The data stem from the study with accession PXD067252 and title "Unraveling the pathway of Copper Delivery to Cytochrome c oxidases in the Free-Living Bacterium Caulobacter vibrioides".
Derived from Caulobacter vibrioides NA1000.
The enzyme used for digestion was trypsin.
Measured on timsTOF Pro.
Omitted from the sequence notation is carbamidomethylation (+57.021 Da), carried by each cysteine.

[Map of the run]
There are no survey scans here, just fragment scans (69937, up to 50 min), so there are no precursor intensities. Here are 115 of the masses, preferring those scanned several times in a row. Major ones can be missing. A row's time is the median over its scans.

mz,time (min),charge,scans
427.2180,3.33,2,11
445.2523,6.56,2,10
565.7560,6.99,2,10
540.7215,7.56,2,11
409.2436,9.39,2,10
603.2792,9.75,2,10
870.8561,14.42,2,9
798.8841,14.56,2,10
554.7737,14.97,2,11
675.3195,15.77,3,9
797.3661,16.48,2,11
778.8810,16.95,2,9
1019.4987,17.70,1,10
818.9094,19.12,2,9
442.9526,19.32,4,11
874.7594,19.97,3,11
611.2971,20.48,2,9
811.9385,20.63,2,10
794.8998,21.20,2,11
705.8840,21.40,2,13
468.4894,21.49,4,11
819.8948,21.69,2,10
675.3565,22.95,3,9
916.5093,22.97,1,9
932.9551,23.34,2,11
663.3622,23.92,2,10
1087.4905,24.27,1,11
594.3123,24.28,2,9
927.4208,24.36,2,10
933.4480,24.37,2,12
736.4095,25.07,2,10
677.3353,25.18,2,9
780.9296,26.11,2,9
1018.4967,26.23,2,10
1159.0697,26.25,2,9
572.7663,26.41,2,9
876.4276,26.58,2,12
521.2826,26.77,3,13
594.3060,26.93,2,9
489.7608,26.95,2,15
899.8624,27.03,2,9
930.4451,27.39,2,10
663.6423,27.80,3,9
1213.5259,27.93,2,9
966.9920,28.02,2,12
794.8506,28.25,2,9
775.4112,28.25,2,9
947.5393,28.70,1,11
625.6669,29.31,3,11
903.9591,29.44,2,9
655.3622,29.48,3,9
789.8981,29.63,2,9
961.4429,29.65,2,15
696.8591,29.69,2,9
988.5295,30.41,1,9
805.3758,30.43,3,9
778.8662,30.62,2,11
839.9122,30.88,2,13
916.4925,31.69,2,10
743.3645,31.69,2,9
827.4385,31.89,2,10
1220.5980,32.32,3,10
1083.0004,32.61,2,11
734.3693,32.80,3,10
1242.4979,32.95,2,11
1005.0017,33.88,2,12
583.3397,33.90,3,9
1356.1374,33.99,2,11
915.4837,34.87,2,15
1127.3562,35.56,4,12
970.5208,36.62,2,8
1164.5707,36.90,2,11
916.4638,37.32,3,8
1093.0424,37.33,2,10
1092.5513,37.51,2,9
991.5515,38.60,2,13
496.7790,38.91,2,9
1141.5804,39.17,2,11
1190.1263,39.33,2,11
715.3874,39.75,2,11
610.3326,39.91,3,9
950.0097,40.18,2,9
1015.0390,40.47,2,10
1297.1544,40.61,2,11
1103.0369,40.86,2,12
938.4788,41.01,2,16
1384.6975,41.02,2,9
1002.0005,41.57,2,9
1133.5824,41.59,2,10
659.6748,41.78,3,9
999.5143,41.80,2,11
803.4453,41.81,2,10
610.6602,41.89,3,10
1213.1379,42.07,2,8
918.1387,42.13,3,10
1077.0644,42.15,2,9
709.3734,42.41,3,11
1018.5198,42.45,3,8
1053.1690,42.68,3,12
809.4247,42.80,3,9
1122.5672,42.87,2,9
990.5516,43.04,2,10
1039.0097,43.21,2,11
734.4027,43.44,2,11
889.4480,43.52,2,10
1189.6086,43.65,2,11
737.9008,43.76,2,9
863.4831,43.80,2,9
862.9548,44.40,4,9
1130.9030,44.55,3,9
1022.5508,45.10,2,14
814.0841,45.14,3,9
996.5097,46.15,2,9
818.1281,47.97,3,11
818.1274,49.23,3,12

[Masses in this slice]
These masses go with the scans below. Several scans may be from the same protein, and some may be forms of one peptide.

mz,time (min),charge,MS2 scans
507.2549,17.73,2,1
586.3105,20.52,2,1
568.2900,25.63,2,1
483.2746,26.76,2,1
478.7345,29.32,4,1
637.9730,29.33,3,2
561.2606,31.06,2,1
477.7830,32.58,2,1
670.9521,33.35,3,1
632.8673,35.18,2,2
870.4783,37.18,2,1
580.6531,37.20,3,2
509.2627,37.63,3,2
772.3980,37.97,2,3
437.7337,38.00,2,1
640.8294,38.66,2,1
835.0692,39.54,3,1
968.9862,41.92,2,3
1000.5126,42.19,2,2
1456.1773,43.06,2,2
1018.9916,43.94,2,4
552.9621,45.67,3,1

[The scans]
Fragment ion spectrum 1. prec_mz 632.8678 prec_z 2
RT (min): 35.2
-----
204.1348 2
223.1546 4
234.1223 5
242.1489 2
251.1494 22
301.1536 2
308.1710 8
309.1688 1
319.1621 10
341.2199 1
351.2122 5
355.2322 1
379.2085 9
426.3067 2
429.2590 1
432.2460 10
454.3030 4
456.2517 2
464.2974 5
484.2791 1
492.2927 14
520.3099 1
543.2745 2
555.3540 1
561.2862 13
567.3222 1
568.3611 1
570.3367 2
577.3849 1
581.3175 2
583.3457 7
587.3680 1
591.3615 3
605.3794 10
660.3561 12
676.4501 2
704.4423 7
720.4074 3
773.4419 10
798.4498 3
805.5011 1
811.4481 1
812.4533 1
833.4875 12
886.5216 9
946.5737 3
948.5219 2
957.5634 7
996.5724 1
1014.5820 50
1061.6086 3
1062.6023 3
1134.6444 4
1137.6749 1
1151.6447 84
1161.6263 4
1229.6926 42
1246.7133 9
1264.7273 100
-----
Matches: {"LHGALLVELDGK": 0.99}
Source protein: Fumarylacetoacetase superfamily protein (CCNA_02614, A0A0H3CB03)
Fragment ions: 204.1348: y2, 223.1546: a2, 242.1489: int(GAL), 251.1494: b2, 301.1536: y3-H2O, 308.1710: b3, 319.1621: y3, 351.2122: a4, 355.2322: int(GALL), 379.2085: b4, 432.2460: y4, 464.2974: a5, 492.2927: b5, 543.2745: y5-H2O, 561.2862: y5, 567.3222: y11-H2O^2, 577.3849: a6, 587.3680: b6-H2O, 605.3794: b6, 660.3561: y6, 676.4501: a7, 704.4423: b7, 773.4419: y7, 833.4875: b8, 886.5216: y8, 946.5737: b9, 957.5634: y9, 996.5724: y10-H2O, 1014.5820: y10, 1061.6086: b10, 1151.6447: y11, 1264.7273: parent

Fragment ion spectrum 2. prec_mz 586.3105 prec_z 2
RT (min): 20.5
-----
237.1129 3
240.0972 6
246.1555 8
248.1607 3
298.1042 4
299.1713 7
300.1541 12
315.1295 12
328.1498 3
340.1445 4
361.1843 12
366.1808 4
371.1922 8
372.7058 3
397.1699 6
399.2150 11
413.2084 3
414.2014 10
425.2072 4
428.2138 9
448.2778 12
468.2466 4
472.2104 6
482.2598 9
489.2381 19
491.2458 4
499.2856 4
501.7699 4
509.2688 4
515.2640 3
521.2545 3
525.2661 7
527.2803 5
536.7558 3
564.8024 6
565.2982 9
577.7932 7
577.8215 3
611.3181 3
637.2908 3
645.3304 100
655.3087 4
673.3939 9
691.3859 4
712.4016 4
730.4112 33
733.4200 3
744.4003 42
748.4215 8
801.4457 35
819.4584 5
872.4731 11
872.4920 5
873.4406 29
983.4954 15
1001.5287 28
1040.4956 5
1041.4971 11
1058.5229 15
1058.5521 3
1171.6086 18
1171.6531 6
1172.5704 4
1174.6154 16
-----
Matches: {"IGQEVGVQDAR": 0.90}
Source protein: Lysozyme inhibitor LprI-like N-terminal domain-containing protein (CC_2991, Q9A452)
Fragment ions: 246.1555: y2, 299.1713: b3, 315.1295: int(GQE), 361.1843: y3, 372.7058: y7^2, 414.2014: int(GQEV), 428.2138: b4, 472.2104: y4-NH3, 489.2381: y4, 499.2856: a5, 509.2688: b5-H2O, 521.2545: y10-NH3^2, 527.2803: b5, 577.7932: parent-NH3^2, 645.3304: y6, 744.4003: y7, 873.4406: y8, 983.4954: y9-H2O, 1041.4971: y10-NH3, 1058.5229: y10, 1171.6086: parent

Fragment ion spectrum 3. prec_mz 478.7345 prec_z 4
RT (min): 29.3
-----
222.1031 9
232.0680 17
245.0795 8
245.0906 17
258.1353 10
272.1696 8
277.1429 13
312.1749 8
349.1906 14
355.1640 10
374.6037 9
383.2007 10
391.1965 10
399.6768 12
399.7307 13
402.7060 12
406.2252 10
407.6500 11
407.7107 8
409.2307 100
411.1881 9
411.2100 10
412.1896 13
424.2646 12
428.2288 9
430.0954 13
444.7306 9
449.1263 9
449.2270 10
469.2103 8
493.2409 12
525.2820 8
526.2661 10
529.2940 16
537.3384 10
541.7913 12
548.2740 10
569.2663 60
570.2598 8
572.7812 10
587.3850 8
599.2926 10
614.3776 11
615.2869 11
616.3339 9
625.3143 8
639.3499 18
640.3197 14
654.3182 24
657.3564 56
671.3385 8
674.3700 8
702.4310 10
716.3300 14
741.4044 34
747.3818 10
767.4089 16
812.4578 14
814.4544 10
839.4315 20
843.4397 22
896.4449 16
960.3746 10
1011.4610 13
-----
Matches: {"GKDDRPVALEDFCPHR": 0.90}
Source protein: Vanillate demethylase oxygenase subunit A vanA (vanA, A0A0H3CAL1)
Fragment ions: 312.1749: y2, 409.2307: y3, 411.2100: b8-H2O^2, 424.2646: int(RPVA), 569.2663: y4, 716.3300: y5, 839.4315: b8

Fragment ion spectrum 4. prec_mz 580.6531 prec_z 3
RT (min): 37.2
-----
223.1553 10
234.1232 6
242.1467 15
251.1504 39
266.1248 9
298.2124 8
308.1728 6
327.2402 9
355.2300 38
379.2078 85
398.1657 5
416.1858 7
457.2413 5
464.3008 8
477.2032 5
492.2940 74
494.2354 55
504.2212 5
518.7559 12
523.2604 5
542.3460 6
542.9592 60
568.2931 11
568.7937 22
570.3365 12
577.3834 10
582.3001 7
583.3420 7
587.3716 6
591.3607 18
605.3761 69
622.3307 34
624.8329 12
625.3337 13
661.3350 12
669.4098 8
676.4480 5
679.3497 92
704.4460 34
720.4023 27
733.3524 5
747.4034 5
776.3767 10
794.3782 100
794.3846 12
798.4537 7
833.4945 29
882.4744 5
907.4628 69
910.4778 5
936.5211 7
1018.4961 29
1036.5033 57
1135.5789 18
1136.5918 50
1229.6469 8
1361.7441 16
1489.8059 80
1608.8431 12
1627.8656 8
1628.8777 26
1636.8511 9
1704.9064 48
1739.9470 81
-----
Compared with scan 1, the neutral mass is about 475.22 Da heavier. Shared peaks include scan 1's b2, b3, b4, b5, b6, b7 and b8. Shifted by that mass: scan 1's y2 to 679.3497 (y6 here), y3 to 794.3782 (y7 here), y4 to 907.4628 (y8 here), y5 to 1036.5033 (y9 here), y6 to 1135.5789 (y10 here).
Matches: {"LHGALLVELDGKDFGR": 0.99}
Source protein: Fumarylacetoacetase superfamily protein (CCNA_02614, A0A0H3CB03)
Fragment ions: 223.1553: a2, 251.1504: b2, 266.1248: int(HGA), 298.2124: int(ALL), 308.1728: b3, 379.2078: b4, 464.3008: a5, 477.2032: y4-NH3, 492.2940: b5, 494.2354: y4, 518.7559: y9^2, 542.9592: y15^3, 568.2931: y10^2, 577.3834: a6, 587.3716: b6-H2O, 605.3761: b6, 622.3307: y5, 624.8329: y11^2, 625.3337: y11^2 M+1, 661.3350: y6-H2O, 676.4480: a7, 679.3497: y6, 704.4460: b7, 776.3767: y7-H2O, 794.3782: y7, 833.4945: b8, 907.4628: y8, 1018.4961: y9-H2O, 1036.5033: y9, 1135.5789: y10, 1361.7441: b13, 1489.8059: y14, 1608.8431: y15-H2O, 1739.9470: parent

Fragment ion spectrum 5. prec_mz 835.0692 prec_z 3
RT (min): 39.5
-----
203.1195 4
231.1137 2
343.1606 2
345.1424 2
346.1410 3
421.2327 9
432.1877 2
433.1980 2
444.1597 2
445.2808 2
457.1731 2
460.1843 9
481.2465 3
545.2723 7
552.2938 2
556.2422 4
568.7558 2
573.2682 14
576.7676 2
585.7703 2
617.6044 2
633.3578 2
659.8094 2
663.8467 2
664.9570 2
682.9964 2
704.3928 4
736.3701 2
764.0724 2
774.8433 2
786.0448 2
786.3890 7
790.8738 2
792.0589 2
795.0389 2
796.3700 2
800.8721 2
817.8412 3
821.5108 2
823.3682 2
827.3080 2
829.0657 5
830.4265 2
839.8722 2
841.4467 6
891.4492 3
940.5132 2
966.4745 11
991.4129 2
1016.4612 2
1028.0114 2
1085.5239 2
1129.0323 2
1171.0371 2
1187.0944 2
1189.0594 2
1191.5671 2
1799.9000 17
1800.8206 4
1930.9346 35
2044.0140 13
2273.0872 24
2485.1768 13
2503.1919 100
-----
Matches: {"MVDNLMDLTHETYVHATSIGQK": 0.99}
Source protein: Vanillate demethylase oxygenase subunit A vanA (vanA, A0A0H3CAL1)
Fragment ions: 203.1195: a2, 231.1137: b2, 343.1606: int(DNL), 346.1410: b3, 421.2327: y8^2, 432.1877: a4, 445.2808: y4, 460.1843: b4, 545.2723: a5, 552.2938: y10^2, 556.2422: b5-NH3, 573.2682: b5, 576.7676: b10-H2O^2, 585.7703: b10^2, 633.3578: y6, 704.3928: y7, 786.3890: y14^2, 823.3682: b14-NH3^2, 829.0657: parent-H2O^3, 841.4467: y8, 891.4492: y16-H2O^2, 940.5132: y9, 1016.4612: b9-NH3, 1799.9000: y16, 1930.9346: y17, 2044.0140: y18, 2273.0872: y20, 2503.1919: parent

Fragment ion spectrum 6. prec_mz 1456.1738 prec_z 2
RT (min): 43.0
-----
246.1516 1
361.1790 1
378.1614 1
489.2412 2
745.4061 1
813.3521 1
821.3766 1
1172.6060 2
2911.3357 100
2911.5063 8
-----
Compared with scan 2, the neutral mass is about 1739.73 Da heavier. Shared peaks include that scan's y2, y3 and y4.
Matches: {"CLATPEGQSTYGMIACIGQEVGVQDAR": 0.60, "none of these": 0.40}
Source protein: Lysozyme inhibitor LprI-like N-terminal domain-containing protein (CC_2991, Q9A452), if the peptide is right
Fragment ions: 246.1516: y2, 361.1790: y3, 489.2412: y4, 2911.3357: parent

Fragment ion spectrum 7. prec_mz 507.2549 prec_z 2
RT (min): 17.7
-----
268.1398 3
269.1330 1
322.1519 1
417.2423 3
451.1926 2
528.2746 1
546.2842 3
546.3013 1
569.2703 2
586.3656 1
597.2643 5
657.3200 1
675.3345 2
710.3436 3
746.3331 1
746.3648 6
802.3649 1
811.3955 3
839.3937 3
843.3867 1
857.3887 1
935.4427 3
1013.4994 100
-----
Matches: {"[Gln->pyro-Glu]-QRAEELER": 0.99}
Source protein: Lysozyme inhibitor LprI-like N-terminal domain-containing protein (CC_2991, Q9A452)
Fragment ions: 268.1398: b2, 322.1519: b3-NH3, 417.2423: y3, 451.1926: b4-NH3, 528.2746: y4-H2O, 546.2842: y4, 569.2703: a5, 597.2643: b5, 657.3200: y5-H2O, 675.3345: y5, 710.3436: b6, 746.3648: y6, 811.3955: a7, 839.3937: b7, 1013.4994: parent

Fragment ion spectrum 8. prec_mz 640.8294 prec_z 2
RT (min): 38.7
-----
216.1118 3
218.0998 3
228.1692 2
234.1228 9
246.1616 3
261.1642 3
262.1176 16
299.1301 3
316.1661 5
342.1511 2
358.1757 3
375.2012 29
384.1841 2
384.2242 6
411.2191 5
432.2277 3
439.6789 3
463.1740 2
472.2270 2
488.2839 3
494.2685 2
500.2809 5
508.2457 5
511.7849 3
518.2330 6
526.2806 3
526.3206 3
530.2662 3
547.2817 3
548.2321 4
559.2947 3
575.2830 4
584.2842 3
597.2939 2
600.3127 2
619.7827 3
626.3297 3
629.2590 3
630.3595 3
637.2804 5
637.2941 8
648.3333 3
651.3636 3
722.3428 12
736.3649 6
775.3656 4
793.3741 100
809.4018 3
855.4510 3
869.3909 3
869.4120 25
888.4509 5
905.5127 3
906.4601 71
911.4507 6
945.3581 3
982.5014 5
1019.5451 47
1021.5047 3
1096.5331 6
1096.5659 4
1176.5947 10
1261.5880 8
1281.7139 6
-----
Matches: {"NFIIGVEMTEK": 0.99}
Source protein: Protein GrpE (grpE, B8GXP4)
Fragment ions: 234.1228: a2, 262.1176: b2, 358.1757: b3-NH3, 375.2012: b3, 488.2839: b4, 508.2457: y4, 637.2804: y5, 736.3649: y6, 775.3656: y7-H2O, 793.3741: y7, 888.4509: y8-H2O, 906.4601: y8, 1019.5451: y9
Probable co-eluting peptide: SPNIFFDDVAR (2+, m/z 640.82): 722.3428: y6, 869.4120: y7, 982.5014: y8, 1096.5331: y9

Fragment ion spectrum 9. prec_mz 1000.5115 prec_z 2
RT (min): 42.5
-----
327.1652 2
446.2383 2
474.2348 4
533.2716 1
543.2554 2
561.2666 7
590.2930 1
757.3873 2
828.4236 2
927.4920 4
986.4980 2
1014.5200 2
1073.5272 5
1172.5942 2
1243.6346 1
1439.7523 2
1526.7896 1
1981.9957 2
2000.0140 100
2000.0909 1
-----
Matches: {"PASAFSPVAVSPDALGEAWK": 0.90}
Source protein: Fumarylacetoacetase superfamily protein (CCNA_02614, A0A0H3CB03)
Fragment ions: 327.1652: b4, 446.2383: a5, 474.2348: b5, 533.2716: y4, 543.2554: b6-H2O, 561.2666: b6, 590.2930: y5, 757.3873: b8, 828.4236: b9, 927.4920: b10, 986.4980: y9, 1014.5200: b11, 1073.5272: y10, 1172.5942: y11, 1243.6346: y12, 1439.7523: y14, 1526.7896: y15, 2000.0140: parent

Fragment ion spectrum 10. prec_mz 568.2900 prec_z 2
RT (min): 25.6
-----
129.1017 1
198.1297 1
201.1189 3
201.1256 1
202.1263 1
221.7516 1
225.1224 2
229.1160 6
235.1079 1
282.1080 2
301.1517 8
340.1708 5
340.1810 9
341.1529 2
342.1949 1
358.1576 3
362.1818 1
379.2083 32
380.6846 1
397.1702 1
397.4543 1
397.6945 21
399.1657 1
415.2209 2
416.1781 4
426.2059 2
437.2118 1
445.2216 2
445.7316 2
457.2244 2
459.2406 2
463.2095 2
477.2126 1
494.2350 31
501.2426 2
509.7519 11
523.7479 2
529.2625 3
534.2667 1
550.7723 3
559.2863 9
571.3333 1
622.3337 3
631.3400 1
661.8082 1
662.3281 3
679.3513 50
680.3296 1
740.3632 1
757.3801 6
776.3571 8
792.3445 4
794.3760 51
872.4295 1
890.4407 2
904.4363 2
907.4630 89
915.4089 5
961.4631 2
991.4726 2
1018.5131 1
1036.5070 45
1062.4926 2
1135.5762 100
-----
Compared with scan 4, this peptide measures about 604.37 Da lighter. Shared peaks include scan 4's y4, y5, y6, y7, y8 and y9. Shifted by that mass: scan 4's b8 to 229.1160 (b2 here), b13 to 757.3801 (b7 here).
Matches: {"VELDGKDFGR": 0.99}
Source protein: Fumarylacetoacetase superfamily protein (CCNA_02614, A0A0H3CB03)
Fragment ions: 201.1256: a2, 229.1160: b2, 301.1517: int(DGK), 340.1810: y6^2, 358.1576: int(ELD), 362.1818: y3-NH3, 379.2083: y3, 397.6945: y7^2, 416.1781: int(DGKD), 445.2216: y8-H2O^2, 457.2244: b4, 477.2126: y4-NH3, 494.2350: y4, 509.7519: y9-H2O^2, 559.2863: parent-H2O^2, 622.3337: y5, 662.3281: y6-NH3, 679.3513: y6, 757.3801: b7, 776.3571: y7-H2O, 794.3760: y7, 890.4407: y8-NH3, 904.4363: b8, 907.4630: y8, 961.4631: b9, 1018.5131: y9-H2O, 1036.5070: y9, 1135.5762: parent

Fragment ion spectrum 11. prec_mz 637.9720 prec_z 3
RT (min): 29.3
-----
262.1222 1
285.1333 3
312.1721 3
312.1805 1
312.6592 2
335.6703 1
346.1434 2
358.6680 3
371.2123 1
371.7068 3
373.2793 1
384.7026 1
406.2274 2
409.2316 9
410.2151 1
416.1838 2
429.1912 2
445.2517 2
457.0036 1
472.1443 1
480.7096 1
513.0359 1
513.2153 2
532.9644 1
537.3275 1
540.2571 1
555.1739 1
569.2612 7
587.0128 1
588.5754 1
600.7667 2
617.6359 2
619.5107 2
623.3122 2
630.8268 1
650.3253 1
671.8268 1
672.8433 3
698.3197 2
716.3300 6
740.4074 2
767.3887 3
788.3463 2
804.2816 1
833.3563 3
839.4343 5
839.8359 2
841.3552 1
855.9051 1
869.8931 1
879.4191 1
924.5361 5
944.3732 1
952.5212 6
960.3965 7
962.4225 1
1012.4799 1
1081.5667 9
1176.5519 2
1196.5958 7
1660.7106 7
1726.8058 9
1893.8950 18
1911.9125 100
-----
The same neutral mass as scan 3, at another charge and at about the same time. Recurring here: that scan's b8, y2, y3, y4 and y5.
Matches: {"GKDDRPVALEDFCPHR": 0.99}
Source protein: Vanillate demethylase oxygenase subunit A vanA (vanA, A0A0H3CAL1)
Fragment ions: 285.1333: y4^2, 312.1805: y2, 358.6680: y5^2, 384.7026: b7^2, 409.2316: y3, 416.1838: b4, 480.7096: y7^2, 569.2612: y4, 716.3300: y5, 839.4343: b8, 952.5212: b9, 960.3965: y7, 1081.5667: b10, 1196.5958: b11, 1726.8058: y14, 1911.9125: parent

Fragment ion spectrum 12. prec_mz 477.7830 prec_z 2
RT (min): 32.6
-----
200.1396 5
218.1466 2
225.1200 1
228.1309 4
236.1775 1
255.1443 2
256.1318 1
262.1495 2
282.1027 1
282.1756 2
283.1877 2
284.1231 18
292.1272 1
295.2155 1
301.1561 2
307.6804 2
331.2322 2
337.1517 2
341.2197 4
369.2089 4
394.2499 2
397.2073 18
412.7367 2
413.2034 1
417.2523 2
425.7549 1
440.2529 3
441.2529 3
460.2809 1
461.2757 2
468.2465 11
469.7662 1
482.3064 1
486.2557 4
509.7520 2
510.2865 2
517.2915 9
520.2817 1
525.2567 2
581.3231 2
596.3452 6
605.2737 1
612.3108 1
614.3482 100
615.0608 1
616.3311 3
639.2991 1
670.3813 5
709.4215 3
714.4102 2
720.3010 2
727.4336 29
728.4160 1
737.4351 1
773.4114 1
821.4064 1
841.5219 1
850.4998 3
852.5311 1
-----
Matches: {"NLIPGELAK": 0.99}
Source protein: Fumarylacetoacetase superfamily protein (CCNA_02614, A0A0H3CB03)
Fragment ions: 200.1396: a2, 218.1466: y2, 228.1309: b2, 284.1231: int(PGE), 307.6804: y6^2, 331.2322: y3, 341.2197: b3, 397.2073: int(IPGE), 460.2809: y4, 468.2465: int(PGELA), 517.2915: y5, 596.3452: y6-H2O, 614.3482: y6, 709.4215: y7-H2O, 727.4336: y7

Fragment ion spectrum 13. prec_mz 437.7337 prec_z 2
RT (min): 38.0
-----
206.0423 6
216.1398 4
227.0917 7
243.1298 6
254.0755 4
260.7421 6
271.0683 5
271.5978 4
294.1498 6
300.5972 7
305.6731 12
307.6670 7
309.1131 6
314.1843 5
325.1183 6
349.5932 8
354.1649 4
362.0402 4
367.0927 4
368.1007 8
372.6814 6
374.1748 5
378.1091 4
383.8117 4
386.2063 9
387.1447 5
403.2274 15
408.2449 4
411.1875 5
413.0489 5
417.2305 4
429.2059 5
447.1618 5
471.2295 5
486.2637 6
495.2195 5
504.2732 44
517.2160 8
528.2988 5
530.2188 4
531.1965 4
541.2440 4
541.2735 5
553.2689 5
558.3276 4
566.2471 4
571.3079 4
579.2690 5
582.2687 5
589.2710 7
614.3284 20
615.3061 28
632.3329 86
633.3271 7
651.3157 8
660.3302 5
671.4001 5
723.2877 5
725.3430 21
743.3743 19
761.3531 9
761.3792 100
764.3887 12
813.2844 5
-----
Matches: {"IEQTVER": 0.99}
Source protein: Fumarylacetoacetase superfamily protein (CCNA_02614, A0A0H3CB03)
Fragment ions: 243.1298: b2, 307.6670: y5-H2O^2, 354.1649: b3-NH3, 372.6814: y6-NH3^2, 386.2063: y3-NH3, 403.2274: y3, 486.2637: y4-H2O, 504.2732: y4, 571.3079: b5, 614.3284: y5-H2O, 615.3061: y5-NH3, 632.3329: y5, 743.3743: y6-H2O, 761.3792: y6

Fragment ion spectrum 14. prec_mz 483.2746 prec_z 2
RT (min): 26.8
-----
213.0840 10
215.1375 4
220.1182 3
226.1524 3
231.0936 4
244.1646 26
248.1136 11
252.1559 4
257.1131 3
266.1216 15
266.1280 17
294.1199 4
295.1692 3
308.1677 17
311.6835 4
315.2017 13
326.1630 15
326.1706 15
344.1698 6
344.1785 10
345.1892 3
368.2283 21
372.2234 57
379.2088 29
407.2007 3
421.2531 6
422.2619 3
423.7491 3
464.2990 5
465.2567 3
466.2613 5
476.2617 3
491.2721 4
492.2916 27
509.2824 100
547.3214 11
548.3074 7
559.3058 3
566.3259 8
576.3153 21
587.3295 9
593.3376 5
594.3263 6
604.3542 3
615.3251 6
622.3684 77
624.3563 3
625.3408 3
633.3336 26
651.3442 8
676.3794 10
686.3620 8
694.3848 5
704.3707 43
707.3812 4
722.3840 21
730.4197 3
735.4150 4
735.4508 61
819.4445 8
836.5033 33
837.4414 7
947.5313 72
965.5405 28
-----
Matches: {"ETLLHGAPK": 0.50, "ETILHGAPK": 0.50}
The I/L forms fit the peaks equally well.
Source protein: Fumarylacetoacetase superfamily protein (CCNA_02614, A0A0H3CB03)
Fragment ions (best match): 213.0840: b2-H2O, 215.1375: int(TL), 226.1524: y2-H2O, 231.0936: b2, 244.1646: y2, 266.1216: int(HGA), 311.6835: y6^2, 315.2017: y3, 326.1706: b6^2, 344.1785: b3, 368.2283: y7^2, 372.2234: y4, 379.2088: int(LHGA), 421.2531: int(LLHG), 509.2824: y5, 566.3259: a5, 576.3153: b5-H2O, 594.3263: b5, 622.3684: y6, 633.3336: b6-H2O, 651.3442: b6, 694.3848: a7, 704.3707: b7-H2O, 722.3840: b7, 735.4508: y7, 819.4445: b8, 836.5033: y8, 965.5405: parent

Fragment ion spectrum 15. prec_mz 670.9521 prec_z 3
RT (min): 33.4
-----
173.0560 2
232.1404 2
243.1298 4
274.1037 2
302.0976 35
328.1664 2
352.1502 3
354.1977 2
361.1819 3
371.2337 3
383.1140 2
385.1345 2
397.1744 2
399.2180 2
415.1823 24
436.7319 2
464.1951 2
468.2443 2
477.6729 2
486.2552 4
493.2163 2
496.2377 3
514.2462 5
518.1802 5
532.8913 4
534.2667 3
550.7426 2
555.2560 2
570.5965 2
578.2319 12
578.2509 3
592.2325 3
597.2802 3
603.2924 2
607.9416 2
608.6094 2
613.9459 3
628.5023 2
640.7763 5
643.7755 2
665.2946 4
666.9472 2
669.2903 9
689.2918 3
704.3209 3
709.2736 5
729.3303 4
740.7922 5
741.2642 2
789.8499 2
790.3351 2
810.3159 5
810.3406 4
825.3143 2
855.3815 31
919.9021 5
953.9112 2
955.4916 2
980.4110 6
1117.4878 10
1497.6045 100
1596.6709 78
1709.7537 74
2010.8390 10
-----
Matches: {"DGELVCGYHGLTMGCEGR": 0.99}
Source protein: Vanillate demethylase oxygenase subunit A vanA (vanA, A0A0H3CAL1)
Fragment ions: 173.0560: b2, 232.1404: y2, 274.1037: a3, 302.0976: b3, 361.1819: y3, 397.1744: b4-H2O, 415.1823: b4, 486.2552: a5, 496.2377: b5-H2O, 514.2462: b5, 518.1802: int(CGYH), 578.2319: y5, 640.7763: y11^2, 669.2903: y12^2, 709.2736: y6, 740.7922: y13-NH3^2, 810.3159: y7, 855.3815: y15^2, 919.9021: y16^2, 1117.4878: y10, 1497.6045: y13, 1596.6709: y14, 1709.7537: y15, 2010.8390: parent

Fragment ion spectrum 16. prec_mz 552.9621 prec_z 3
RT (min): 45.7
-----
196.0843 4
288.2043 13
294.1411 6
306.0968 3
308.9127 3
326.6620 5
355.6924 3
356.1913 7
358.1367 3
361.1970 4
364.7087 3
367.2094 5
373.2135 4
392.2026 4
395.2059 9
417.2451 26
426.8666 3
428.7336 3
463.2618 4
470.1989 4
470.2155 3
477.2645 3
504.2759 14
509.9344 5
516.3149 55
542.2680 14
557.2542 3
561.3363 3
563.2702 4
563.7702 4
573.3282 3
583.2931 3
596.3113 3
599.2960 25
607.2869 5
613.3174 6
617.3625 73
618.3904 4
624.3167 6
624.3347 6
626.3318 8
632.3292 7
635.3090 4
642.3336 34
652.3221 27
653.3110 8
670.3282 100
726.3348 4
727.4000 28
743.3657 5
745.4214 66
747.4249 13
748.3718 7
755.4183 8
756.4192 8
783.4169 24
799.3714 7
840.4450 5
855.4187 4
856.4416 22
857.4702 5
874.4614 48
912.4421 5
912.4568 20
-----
Matches: {"GHSIFGAIEQTVERI": 0.99}
Source protein: Fumarylacetoacetase superfamily protein (CCNA_02614, A0A0H3CB03)
Fragment ions: 288.2043: y2, 326.6620: b7-H2O^2, 367.2094: a4, 373.2135: y6^2, 395.2059: b4, 417.2451: y3, 428.7336: y7-H2O^2, 516.3149: y4, 542.2680: b5, 599.2960: b6, 617.3625: y5, 642.3336: a7, 652.3221: b7-H2O, 670.3282: b7, 727.4000: y6-H2O, 745.4214: y6, 755.4183: a8, 783.4169: b8, 856.4416: y7-H2O, 874.4614: y7, 912.4568: b9

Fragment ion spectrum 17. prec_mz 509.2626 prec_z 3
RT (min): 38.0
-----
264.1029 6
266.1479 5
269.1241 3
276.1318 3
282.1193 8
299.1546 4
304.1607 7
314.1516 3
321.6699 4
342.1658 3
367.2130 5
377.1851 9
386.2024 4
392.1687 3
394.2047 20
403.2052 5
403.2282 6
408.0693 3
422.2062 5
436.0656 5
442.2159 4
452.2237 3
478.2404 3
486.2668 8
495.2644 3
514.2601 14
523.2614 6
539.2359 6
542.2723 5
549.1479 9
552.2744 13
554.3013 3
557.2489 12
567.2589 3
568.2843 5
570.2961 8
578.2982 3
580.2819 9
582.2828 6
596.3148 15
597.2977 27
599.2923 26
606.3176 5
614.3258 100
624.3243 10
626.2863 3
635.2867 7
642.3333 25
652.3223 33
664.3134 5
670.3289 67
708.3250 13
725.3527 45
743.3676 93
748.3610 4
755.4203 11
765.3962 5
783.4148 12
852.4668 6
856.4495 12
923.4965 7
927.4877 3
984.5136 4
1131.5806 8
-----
Relative to scan 16, this peptide measures about 131.10 Da lighter. The peaks in common include scan 16's b5, b6, b7 and b8. Shifted by that mass: that scan's y5 to 486.2668 (y4 here), y6 to 614.3258 (y5 here), y7 to 743.3676 (y6 here).
Matches: {"GHSIFGAIEQT[Dehydrated]VER": 0.90}
Source protein: Fumarylacetoacetase superfamily protein (CCNA_02614, A0A0H3CB03)
Fragment ions: 276.1318: int(FGA), 282.1193: b3, 299.1546: y5-NH3^2, 304.1607: y2, 386.2024: y3-NH3, 403.2282: y3, 486.2668: y4, 542.2723: b5, 596.3148: y5-H2O, 597.2977: y5-NH3, 599.2923: b6, 614.3258: y5, 642.3333: a7, 652.3223: b7-H2O, 670.3289: b7, 725.3527: y6-H2O, 743.3676: y6, 755.4203: a8, 765.3962: b8-H2O, 783.4148: b8, 856.4495: y7, 927.4877: y8, 984.5136: y9, 1131.5806: y10

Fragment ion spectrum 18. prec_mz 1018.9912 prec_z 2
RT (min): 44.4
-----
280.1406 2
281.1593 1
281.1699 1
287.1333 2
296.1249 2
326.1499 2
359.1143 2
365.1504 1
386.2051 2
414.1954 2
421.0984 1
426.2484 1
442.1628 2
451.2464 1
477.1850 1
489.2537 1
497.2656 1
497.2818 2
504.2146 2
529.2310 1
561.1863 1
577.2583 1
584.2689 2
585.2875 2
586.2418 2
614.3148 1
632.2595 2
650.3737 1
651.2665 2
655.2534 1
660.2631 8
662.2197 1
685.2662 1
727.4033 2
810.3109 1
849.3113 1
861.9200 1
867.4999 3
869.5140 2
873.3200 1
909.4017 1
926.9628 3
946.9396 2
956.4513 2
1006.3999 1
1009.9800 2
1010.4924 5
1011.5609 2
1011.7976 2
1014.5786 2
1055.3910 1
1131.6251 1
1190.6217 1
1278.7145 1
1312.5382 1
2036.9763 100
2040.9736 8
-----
Matches: {"ADAGVDMTFDFGTLVAHAAK": 0.90}
Source protein: Fumarylacetoacetase superfamily protein (CCNA_02614, A0A0H3CB03)
Fragment ions: 386.2051: a5, 414.1954: b5, 426.2484: y4, 497.2818: y5, 529.2310: b6, 660.2631: b7, 861.9200: y16^2, 867.4999: y9, 1009.9800: parent-H2O^2, 1010.4924: parent-NH3^2, 1014.5786: y10, 2036.9763: parent

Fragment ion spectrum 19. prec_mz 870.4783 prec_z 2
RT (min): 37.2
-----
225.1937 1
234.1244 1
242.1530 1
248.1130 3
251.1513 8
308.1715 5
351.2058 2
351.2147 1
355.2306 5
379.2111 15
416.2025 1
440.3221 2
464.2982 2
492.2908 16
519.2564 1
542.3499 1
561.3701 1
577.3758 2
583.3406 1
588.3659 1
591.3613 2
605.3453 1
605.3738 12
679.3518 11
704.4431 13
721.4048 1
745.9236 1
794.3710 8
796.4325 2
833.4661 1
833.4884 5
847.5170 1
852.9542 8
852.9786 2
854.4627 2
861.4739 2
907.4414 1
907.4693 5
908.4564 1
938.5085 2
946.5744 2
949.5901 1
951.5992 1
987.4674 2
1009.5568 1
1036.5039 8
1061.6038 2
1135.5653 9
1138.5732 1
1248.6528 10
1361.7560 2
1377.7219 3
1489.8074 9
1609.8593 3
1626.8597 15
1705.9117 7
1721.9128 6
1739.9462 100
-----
The same neutral mass as scan 4, in a different charge state and at about the same time. Shared peaks include scan 4's b8, b13, y6, y7, y8, y9, y10 and y14.
Matches: {"LHGALLVELDGKDFGR": 0.99}
Source protein: Fumarylacetoacetase superfamily protein (CCNA_02614, A0A0H3CB03)
Fragment ions: 251.1513: b2, 308.1715: b3, 351.2147: a4, 379.2111: b4, 464.2982: a5, 492.2908: b5, 605.3738: b6, 679.3518: y6, 704.4431: b7, 794.3710: y7, 833.4884: b8, 861.4739: parent-H2O^2, 907.4693: y8, 946.5744: b9, 1036.5039: y9, 1061.6038: b10, 1135.5653: y10, 1248.6528: y11, 1361.7560: b13, 1489.8074: y14, 1609.8593: y15-NH3, 1626.8597: y15, 1739.9462: parent

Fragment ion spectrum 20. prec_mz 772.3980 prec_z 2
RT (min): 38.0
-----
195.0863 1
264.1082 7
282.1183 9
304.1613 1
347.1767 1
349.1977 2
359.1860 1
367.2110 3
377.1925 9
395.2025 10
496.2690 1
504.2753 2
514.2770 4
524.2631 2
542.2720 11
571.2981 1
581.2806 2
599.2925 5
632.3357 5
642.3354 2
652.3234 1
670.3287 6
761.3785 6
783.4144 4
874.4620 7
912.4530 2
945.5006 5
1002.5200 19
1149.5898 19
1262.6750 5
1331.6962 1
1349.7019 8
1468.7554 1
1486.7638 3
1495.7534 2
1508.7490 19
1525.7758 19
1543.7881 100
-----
Against scan 17, the neutral mass is about 18.02 Da heavier. The peaks in common include scan 17's b3, b5, b6, b7, b8 and y2. Shifted by that mass: that scan's y4 to 504.2753, y5 to 632.3357, y6 to 761.3785, y7 to 874.4620, y8 to 945.5006.
Matches: {"GHSIFGAIEQTVER": 0.99}
Source protein: Fumarylacetoacetase superfamily protein (CCNA_02614, A0A0H3CB03)
Fragment ions: 195.0863: b2, 264.1082: b3-H2O, 282.1183: b3, 304.1613: y2, 367.2110: a4, 377.1925: b4-H2O, 395.2025: b4, 504.2753: y4, 514.2770: a5, 524.2631: b5-H2O, 542.2720: b5, 571.2981: a6, 581.2806: b6-H2O, 599.2925: b6, 632.3357: y5, 642.3354: a7, 652.3234: b7-H2O, 670.3287: b7, 761.3785: y6, 783.4144: b8, 874.4620: y7, 912.4530: b9, 945.5006: y8, 1002.5200: y9, 1149.5898: y10, 1262.6750: y11, 1331.6962: y12-H2O, 1349.7019: y12, 1468.7554: y13-H2O, 1486.7638: y13, 1543.7881: parent

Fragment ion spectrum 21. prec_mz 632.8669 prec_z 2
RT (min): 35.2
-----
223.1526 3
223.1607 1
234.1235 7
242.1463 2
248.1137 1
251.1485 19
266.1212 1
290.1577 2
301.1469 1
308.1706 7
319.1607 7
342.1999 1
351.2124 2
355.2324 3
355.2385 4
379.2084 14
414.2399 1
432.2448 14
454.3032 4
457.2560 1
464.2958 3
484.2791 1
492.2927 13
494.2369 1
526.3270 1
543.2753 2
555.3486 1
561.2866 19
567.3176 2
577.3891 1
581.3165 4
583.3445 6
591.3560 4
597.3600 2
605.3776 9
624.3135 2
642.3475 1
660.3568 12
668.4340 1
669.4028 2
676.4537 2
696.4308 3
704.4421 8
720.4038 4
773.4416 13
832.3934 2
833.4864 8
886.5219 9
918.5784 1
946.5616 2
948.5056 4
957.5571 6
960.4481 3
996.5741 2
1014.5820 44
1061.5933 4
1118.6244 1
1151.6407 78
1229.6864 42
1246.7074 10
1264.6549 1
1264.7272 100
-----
Same precursor as scan 1 and at about the same time. Shared peaks include that scan's y4, y5, y6, y7, y8, y9, y10 and y11.
Matches: {"LHGALLVELDGK": 0.99}
Source protein: Fumarylacetoacetase superfamily protein (CCNA_02614, A0A0H3CB03)
Fragment ions: 223.1526: a2, 251.1485: b2, 290.1577: b3-H2O, 301.1469: y3-H2O, 308.1706: b3, 319.1607: y3, 342.1999: int(LVE), 351.2124: a4, 355.2324: int(GALL), 379.2084: b4, 414.2399: y4-H2O, 432.2448: y4, 464.2958: a5, 492.2927: b5, 543.2753: y5-H2O, 561.2866: y5, 567.3176: y11-H2O^2, 605.3776: b6, 642.3475: y6-H2O, 660.3568: y6, 676.4537: a7, 704.4421: b7, 773.4416: y7, 833.4864: b8, 886.5219: y8, 918.5784: a9, 946.5616: b9, 957.5571: y9, 996.5741: y10-H2O, 1014.5820: y10, 1061.5933: b10, 1118.6244: b11, 1151.6407: y11, 1264.7272: parent

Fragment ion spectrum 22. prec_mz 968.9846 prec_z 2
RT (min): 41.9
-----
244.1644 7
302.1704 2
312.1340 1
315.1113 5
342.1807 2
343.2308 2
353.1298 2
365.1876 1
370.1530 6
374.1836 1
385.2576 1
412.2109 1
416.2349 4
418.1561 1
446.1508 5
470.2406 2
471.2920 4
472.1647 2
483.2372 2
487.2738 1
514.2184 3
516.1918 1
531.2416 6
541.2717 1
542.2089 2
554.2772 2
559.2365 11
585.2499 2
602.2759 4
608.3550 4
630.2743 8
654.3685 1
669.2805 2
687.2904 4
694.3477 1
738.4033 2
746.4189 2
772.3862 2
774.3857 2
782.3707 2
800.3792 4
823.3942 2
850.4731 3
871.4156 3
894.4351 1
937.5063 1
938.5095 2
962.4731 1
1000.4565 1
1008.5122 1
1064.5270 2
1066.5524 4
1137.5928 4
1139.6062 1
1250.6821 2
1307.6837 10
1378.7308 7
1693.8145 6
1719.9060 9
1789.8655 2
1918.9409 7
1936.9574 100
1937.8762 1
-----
Matches: {"CGPMLAGLAESLEHGAVPK": 0.99}
Source protein: Fumarylacetoacetase superfamily protein (CCNA_02614, A0A0H3CB03)
Fragment ions: 244.1644: y2, 315.1113: b3, 343.2308: y3, 418.1561: a4, 446.1508: b4, 470.2406: int(PMLAG), 471.2920: y5, 531.2416: a5, 559.2365: b5, 602.2759: a6, 608.3550: y6, 630.2743: b6, 669.2805: b7-H2O, 687.2904: b7, 746.4189: y15^2, 772.3862: a8, 782.3707: b8-H2O, 800.3792: b8, 850.4731: y8, 871.4156: b9, 937.5063: y9, 1000.4565: b10, 1066.5524: y10, 1137.5928: y11, 1250.6821: y12, 1307.6837: y13, 1378.7308: y14, 1693.8145: b17, 1719.9060: y17, 1936.9574: parent

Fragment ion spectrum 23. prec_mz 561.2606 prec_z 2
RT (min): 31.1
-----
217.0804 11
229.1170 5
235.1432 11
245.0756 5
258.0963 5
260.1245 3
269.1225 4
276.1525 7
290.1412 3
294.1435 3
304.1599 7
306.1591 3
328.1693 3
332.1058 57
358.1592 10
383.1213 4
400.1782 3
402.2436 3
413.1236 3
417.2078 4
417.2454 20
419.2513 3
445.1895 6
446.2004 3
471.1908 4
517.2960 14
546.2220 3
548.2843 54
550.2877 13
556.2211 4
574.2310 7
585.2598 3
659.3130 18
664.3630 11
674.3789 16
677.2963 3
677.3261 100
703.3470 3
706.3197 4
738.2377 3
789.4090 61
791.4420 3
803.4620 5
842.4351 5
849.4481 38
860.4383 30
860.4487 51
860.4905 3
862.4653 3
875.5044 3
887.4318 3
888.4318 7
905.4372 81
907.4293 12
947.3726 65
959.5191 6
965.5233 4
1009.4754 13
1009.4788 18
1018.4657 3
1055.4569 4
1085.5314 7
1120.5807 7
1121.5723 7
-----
Matches: {"SEDLEMLER": 0.99}
Source protein: Vanillate demethylase oxygenase subunit A vanA (vanA, A0A0H3CAL1)
Fragment ions: 217.0804: b2, 229.1170: int(DL), 245.0756: int(ED), 304.1599: y2, 332.1058: b3, 358.1592: int(EDL), 417.2454: y3, 445.1895: b4, 548.2843: y4, 556.2211: b5-H2O, 574.2310: b5, 659.3130: y5-H2O, 677.3261: y5, 887.4318: y7-H2O, 905.4372: y7

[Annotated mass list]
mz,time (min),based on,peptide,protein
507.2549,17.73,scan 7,[Gln->pyro-Glu]-QRAEELER,Lysozyme inhibitor LprI-like N-terminal domain-containing protein (Q9A452)
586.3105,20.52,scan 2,IGQEVGVQDAR,Lysozyme inhibitor LprI-like N-terminal domain-containing protein (Q9A452)
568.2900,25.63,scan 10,VELDGKDFGR,Fumarylacetoacetase superfamily protein (A0A0H3CB03)
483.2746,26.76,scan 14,ETLLHGAPK (I or L uncertain),Fumarylacetoacetase superfamily protein (A0A0H3CB03)
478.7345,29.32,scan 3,GKDDRPVALEDFCPHR,vanA
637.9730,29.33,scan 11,GKDDRPVALEDFCPHR,vanA
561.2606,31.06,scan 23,SEDLEMLER,vanA
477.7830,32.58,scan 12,NLIPGELAK,Fumarylacetoacetase superfamily protein (A0A0H3CB03)
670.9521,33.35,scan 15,DGELVCGYHGLTMGCEGR,vanA
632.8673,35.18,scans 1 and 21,LHGALLVELDGK,Fumarylacetoacetase superfamily protein (A0A0H3CB03)
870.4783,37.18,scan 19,LHGALLVELDGKDFGR,Fumarylacetoacetase superfamily protein (A0A0H3CB03)
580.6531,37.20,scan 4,LHGALLVELDGKDFGR,Fumarylacetoacetase superfamily protein (A0A0H3CB03)
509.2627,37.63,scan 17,GHSIFGAIEQT[Dehydrated]VER,Fumarylacetoacetase superfamily protein (A0A0H3CB03)
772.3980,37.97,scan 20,GHSIFGAIEQTVER,Fumarylacetoacetase superfamily protein (A0A0H3CB03)
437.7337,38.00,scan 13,IEQTVER,Fumarylacetoacetase superfamily protein (A0A0H3CB03)
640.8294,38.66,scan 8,NFIIGVEMTEK,grpE
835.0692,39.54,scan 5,MVDNLMDLTHETYVHATSIGQK,vanA
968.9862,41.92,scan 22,CGPMLAGLAESLEHGAVPK,Fumarylacetoacetase superfamily protein (A0A0H3CB03)
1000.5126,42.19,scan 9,PASAFSPVAVSPDALGEAWK,Fumarylacetoacetase superfamily protein (A0A0H3CB03)
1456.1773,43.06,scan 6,CLATPEGQSTYGMIACIGQEVGVQDAR (uncertain),"Lysozyme inhibitor LprI-like N-terminal domain-containing protein (Q9A452), if the peptide is right"
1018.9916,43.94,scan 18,ADAGVDMTFDFGTLVAHAAK,Fumarylacetoacetase superfamily protein (A0A0H3CB03)
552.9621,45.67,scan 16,GHSIFGAIEQTVERI,Fumarylacetoacetase superfamily protein (A0A0H3CB03)

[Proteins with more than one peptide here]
- Scans 1, 4, 9, 10, 12, 13, 14, 16, 17, 18, 19, 20, 21 and 22: 11 peptides of Fumarylacetoacetase superfamily protein (CCNA_02614, A0A0H3CB03). These scans cover residues 44-62, 174-182, 191-210, 214-249, 294-302 and 321-335 of its 335 residues.
- Scans 2 and 7: 2 peptides of Lysozyme inhibitor LprI-like N-terminal domain-containing protein (CC_2991, Q9A452). These scans cover residues 100-110 and 172-179 of its 184 residues. Scan 6 may belong here too.
- Scans 3, 5, 11, 15 and 23: 4 peptides of Vanillate demethylase oxygenase subunit A vanA (vanA, A0A0H3CAL1). These scans cover residues 45-60, 71-88, 157-178 and 306-314 of its 358 residues.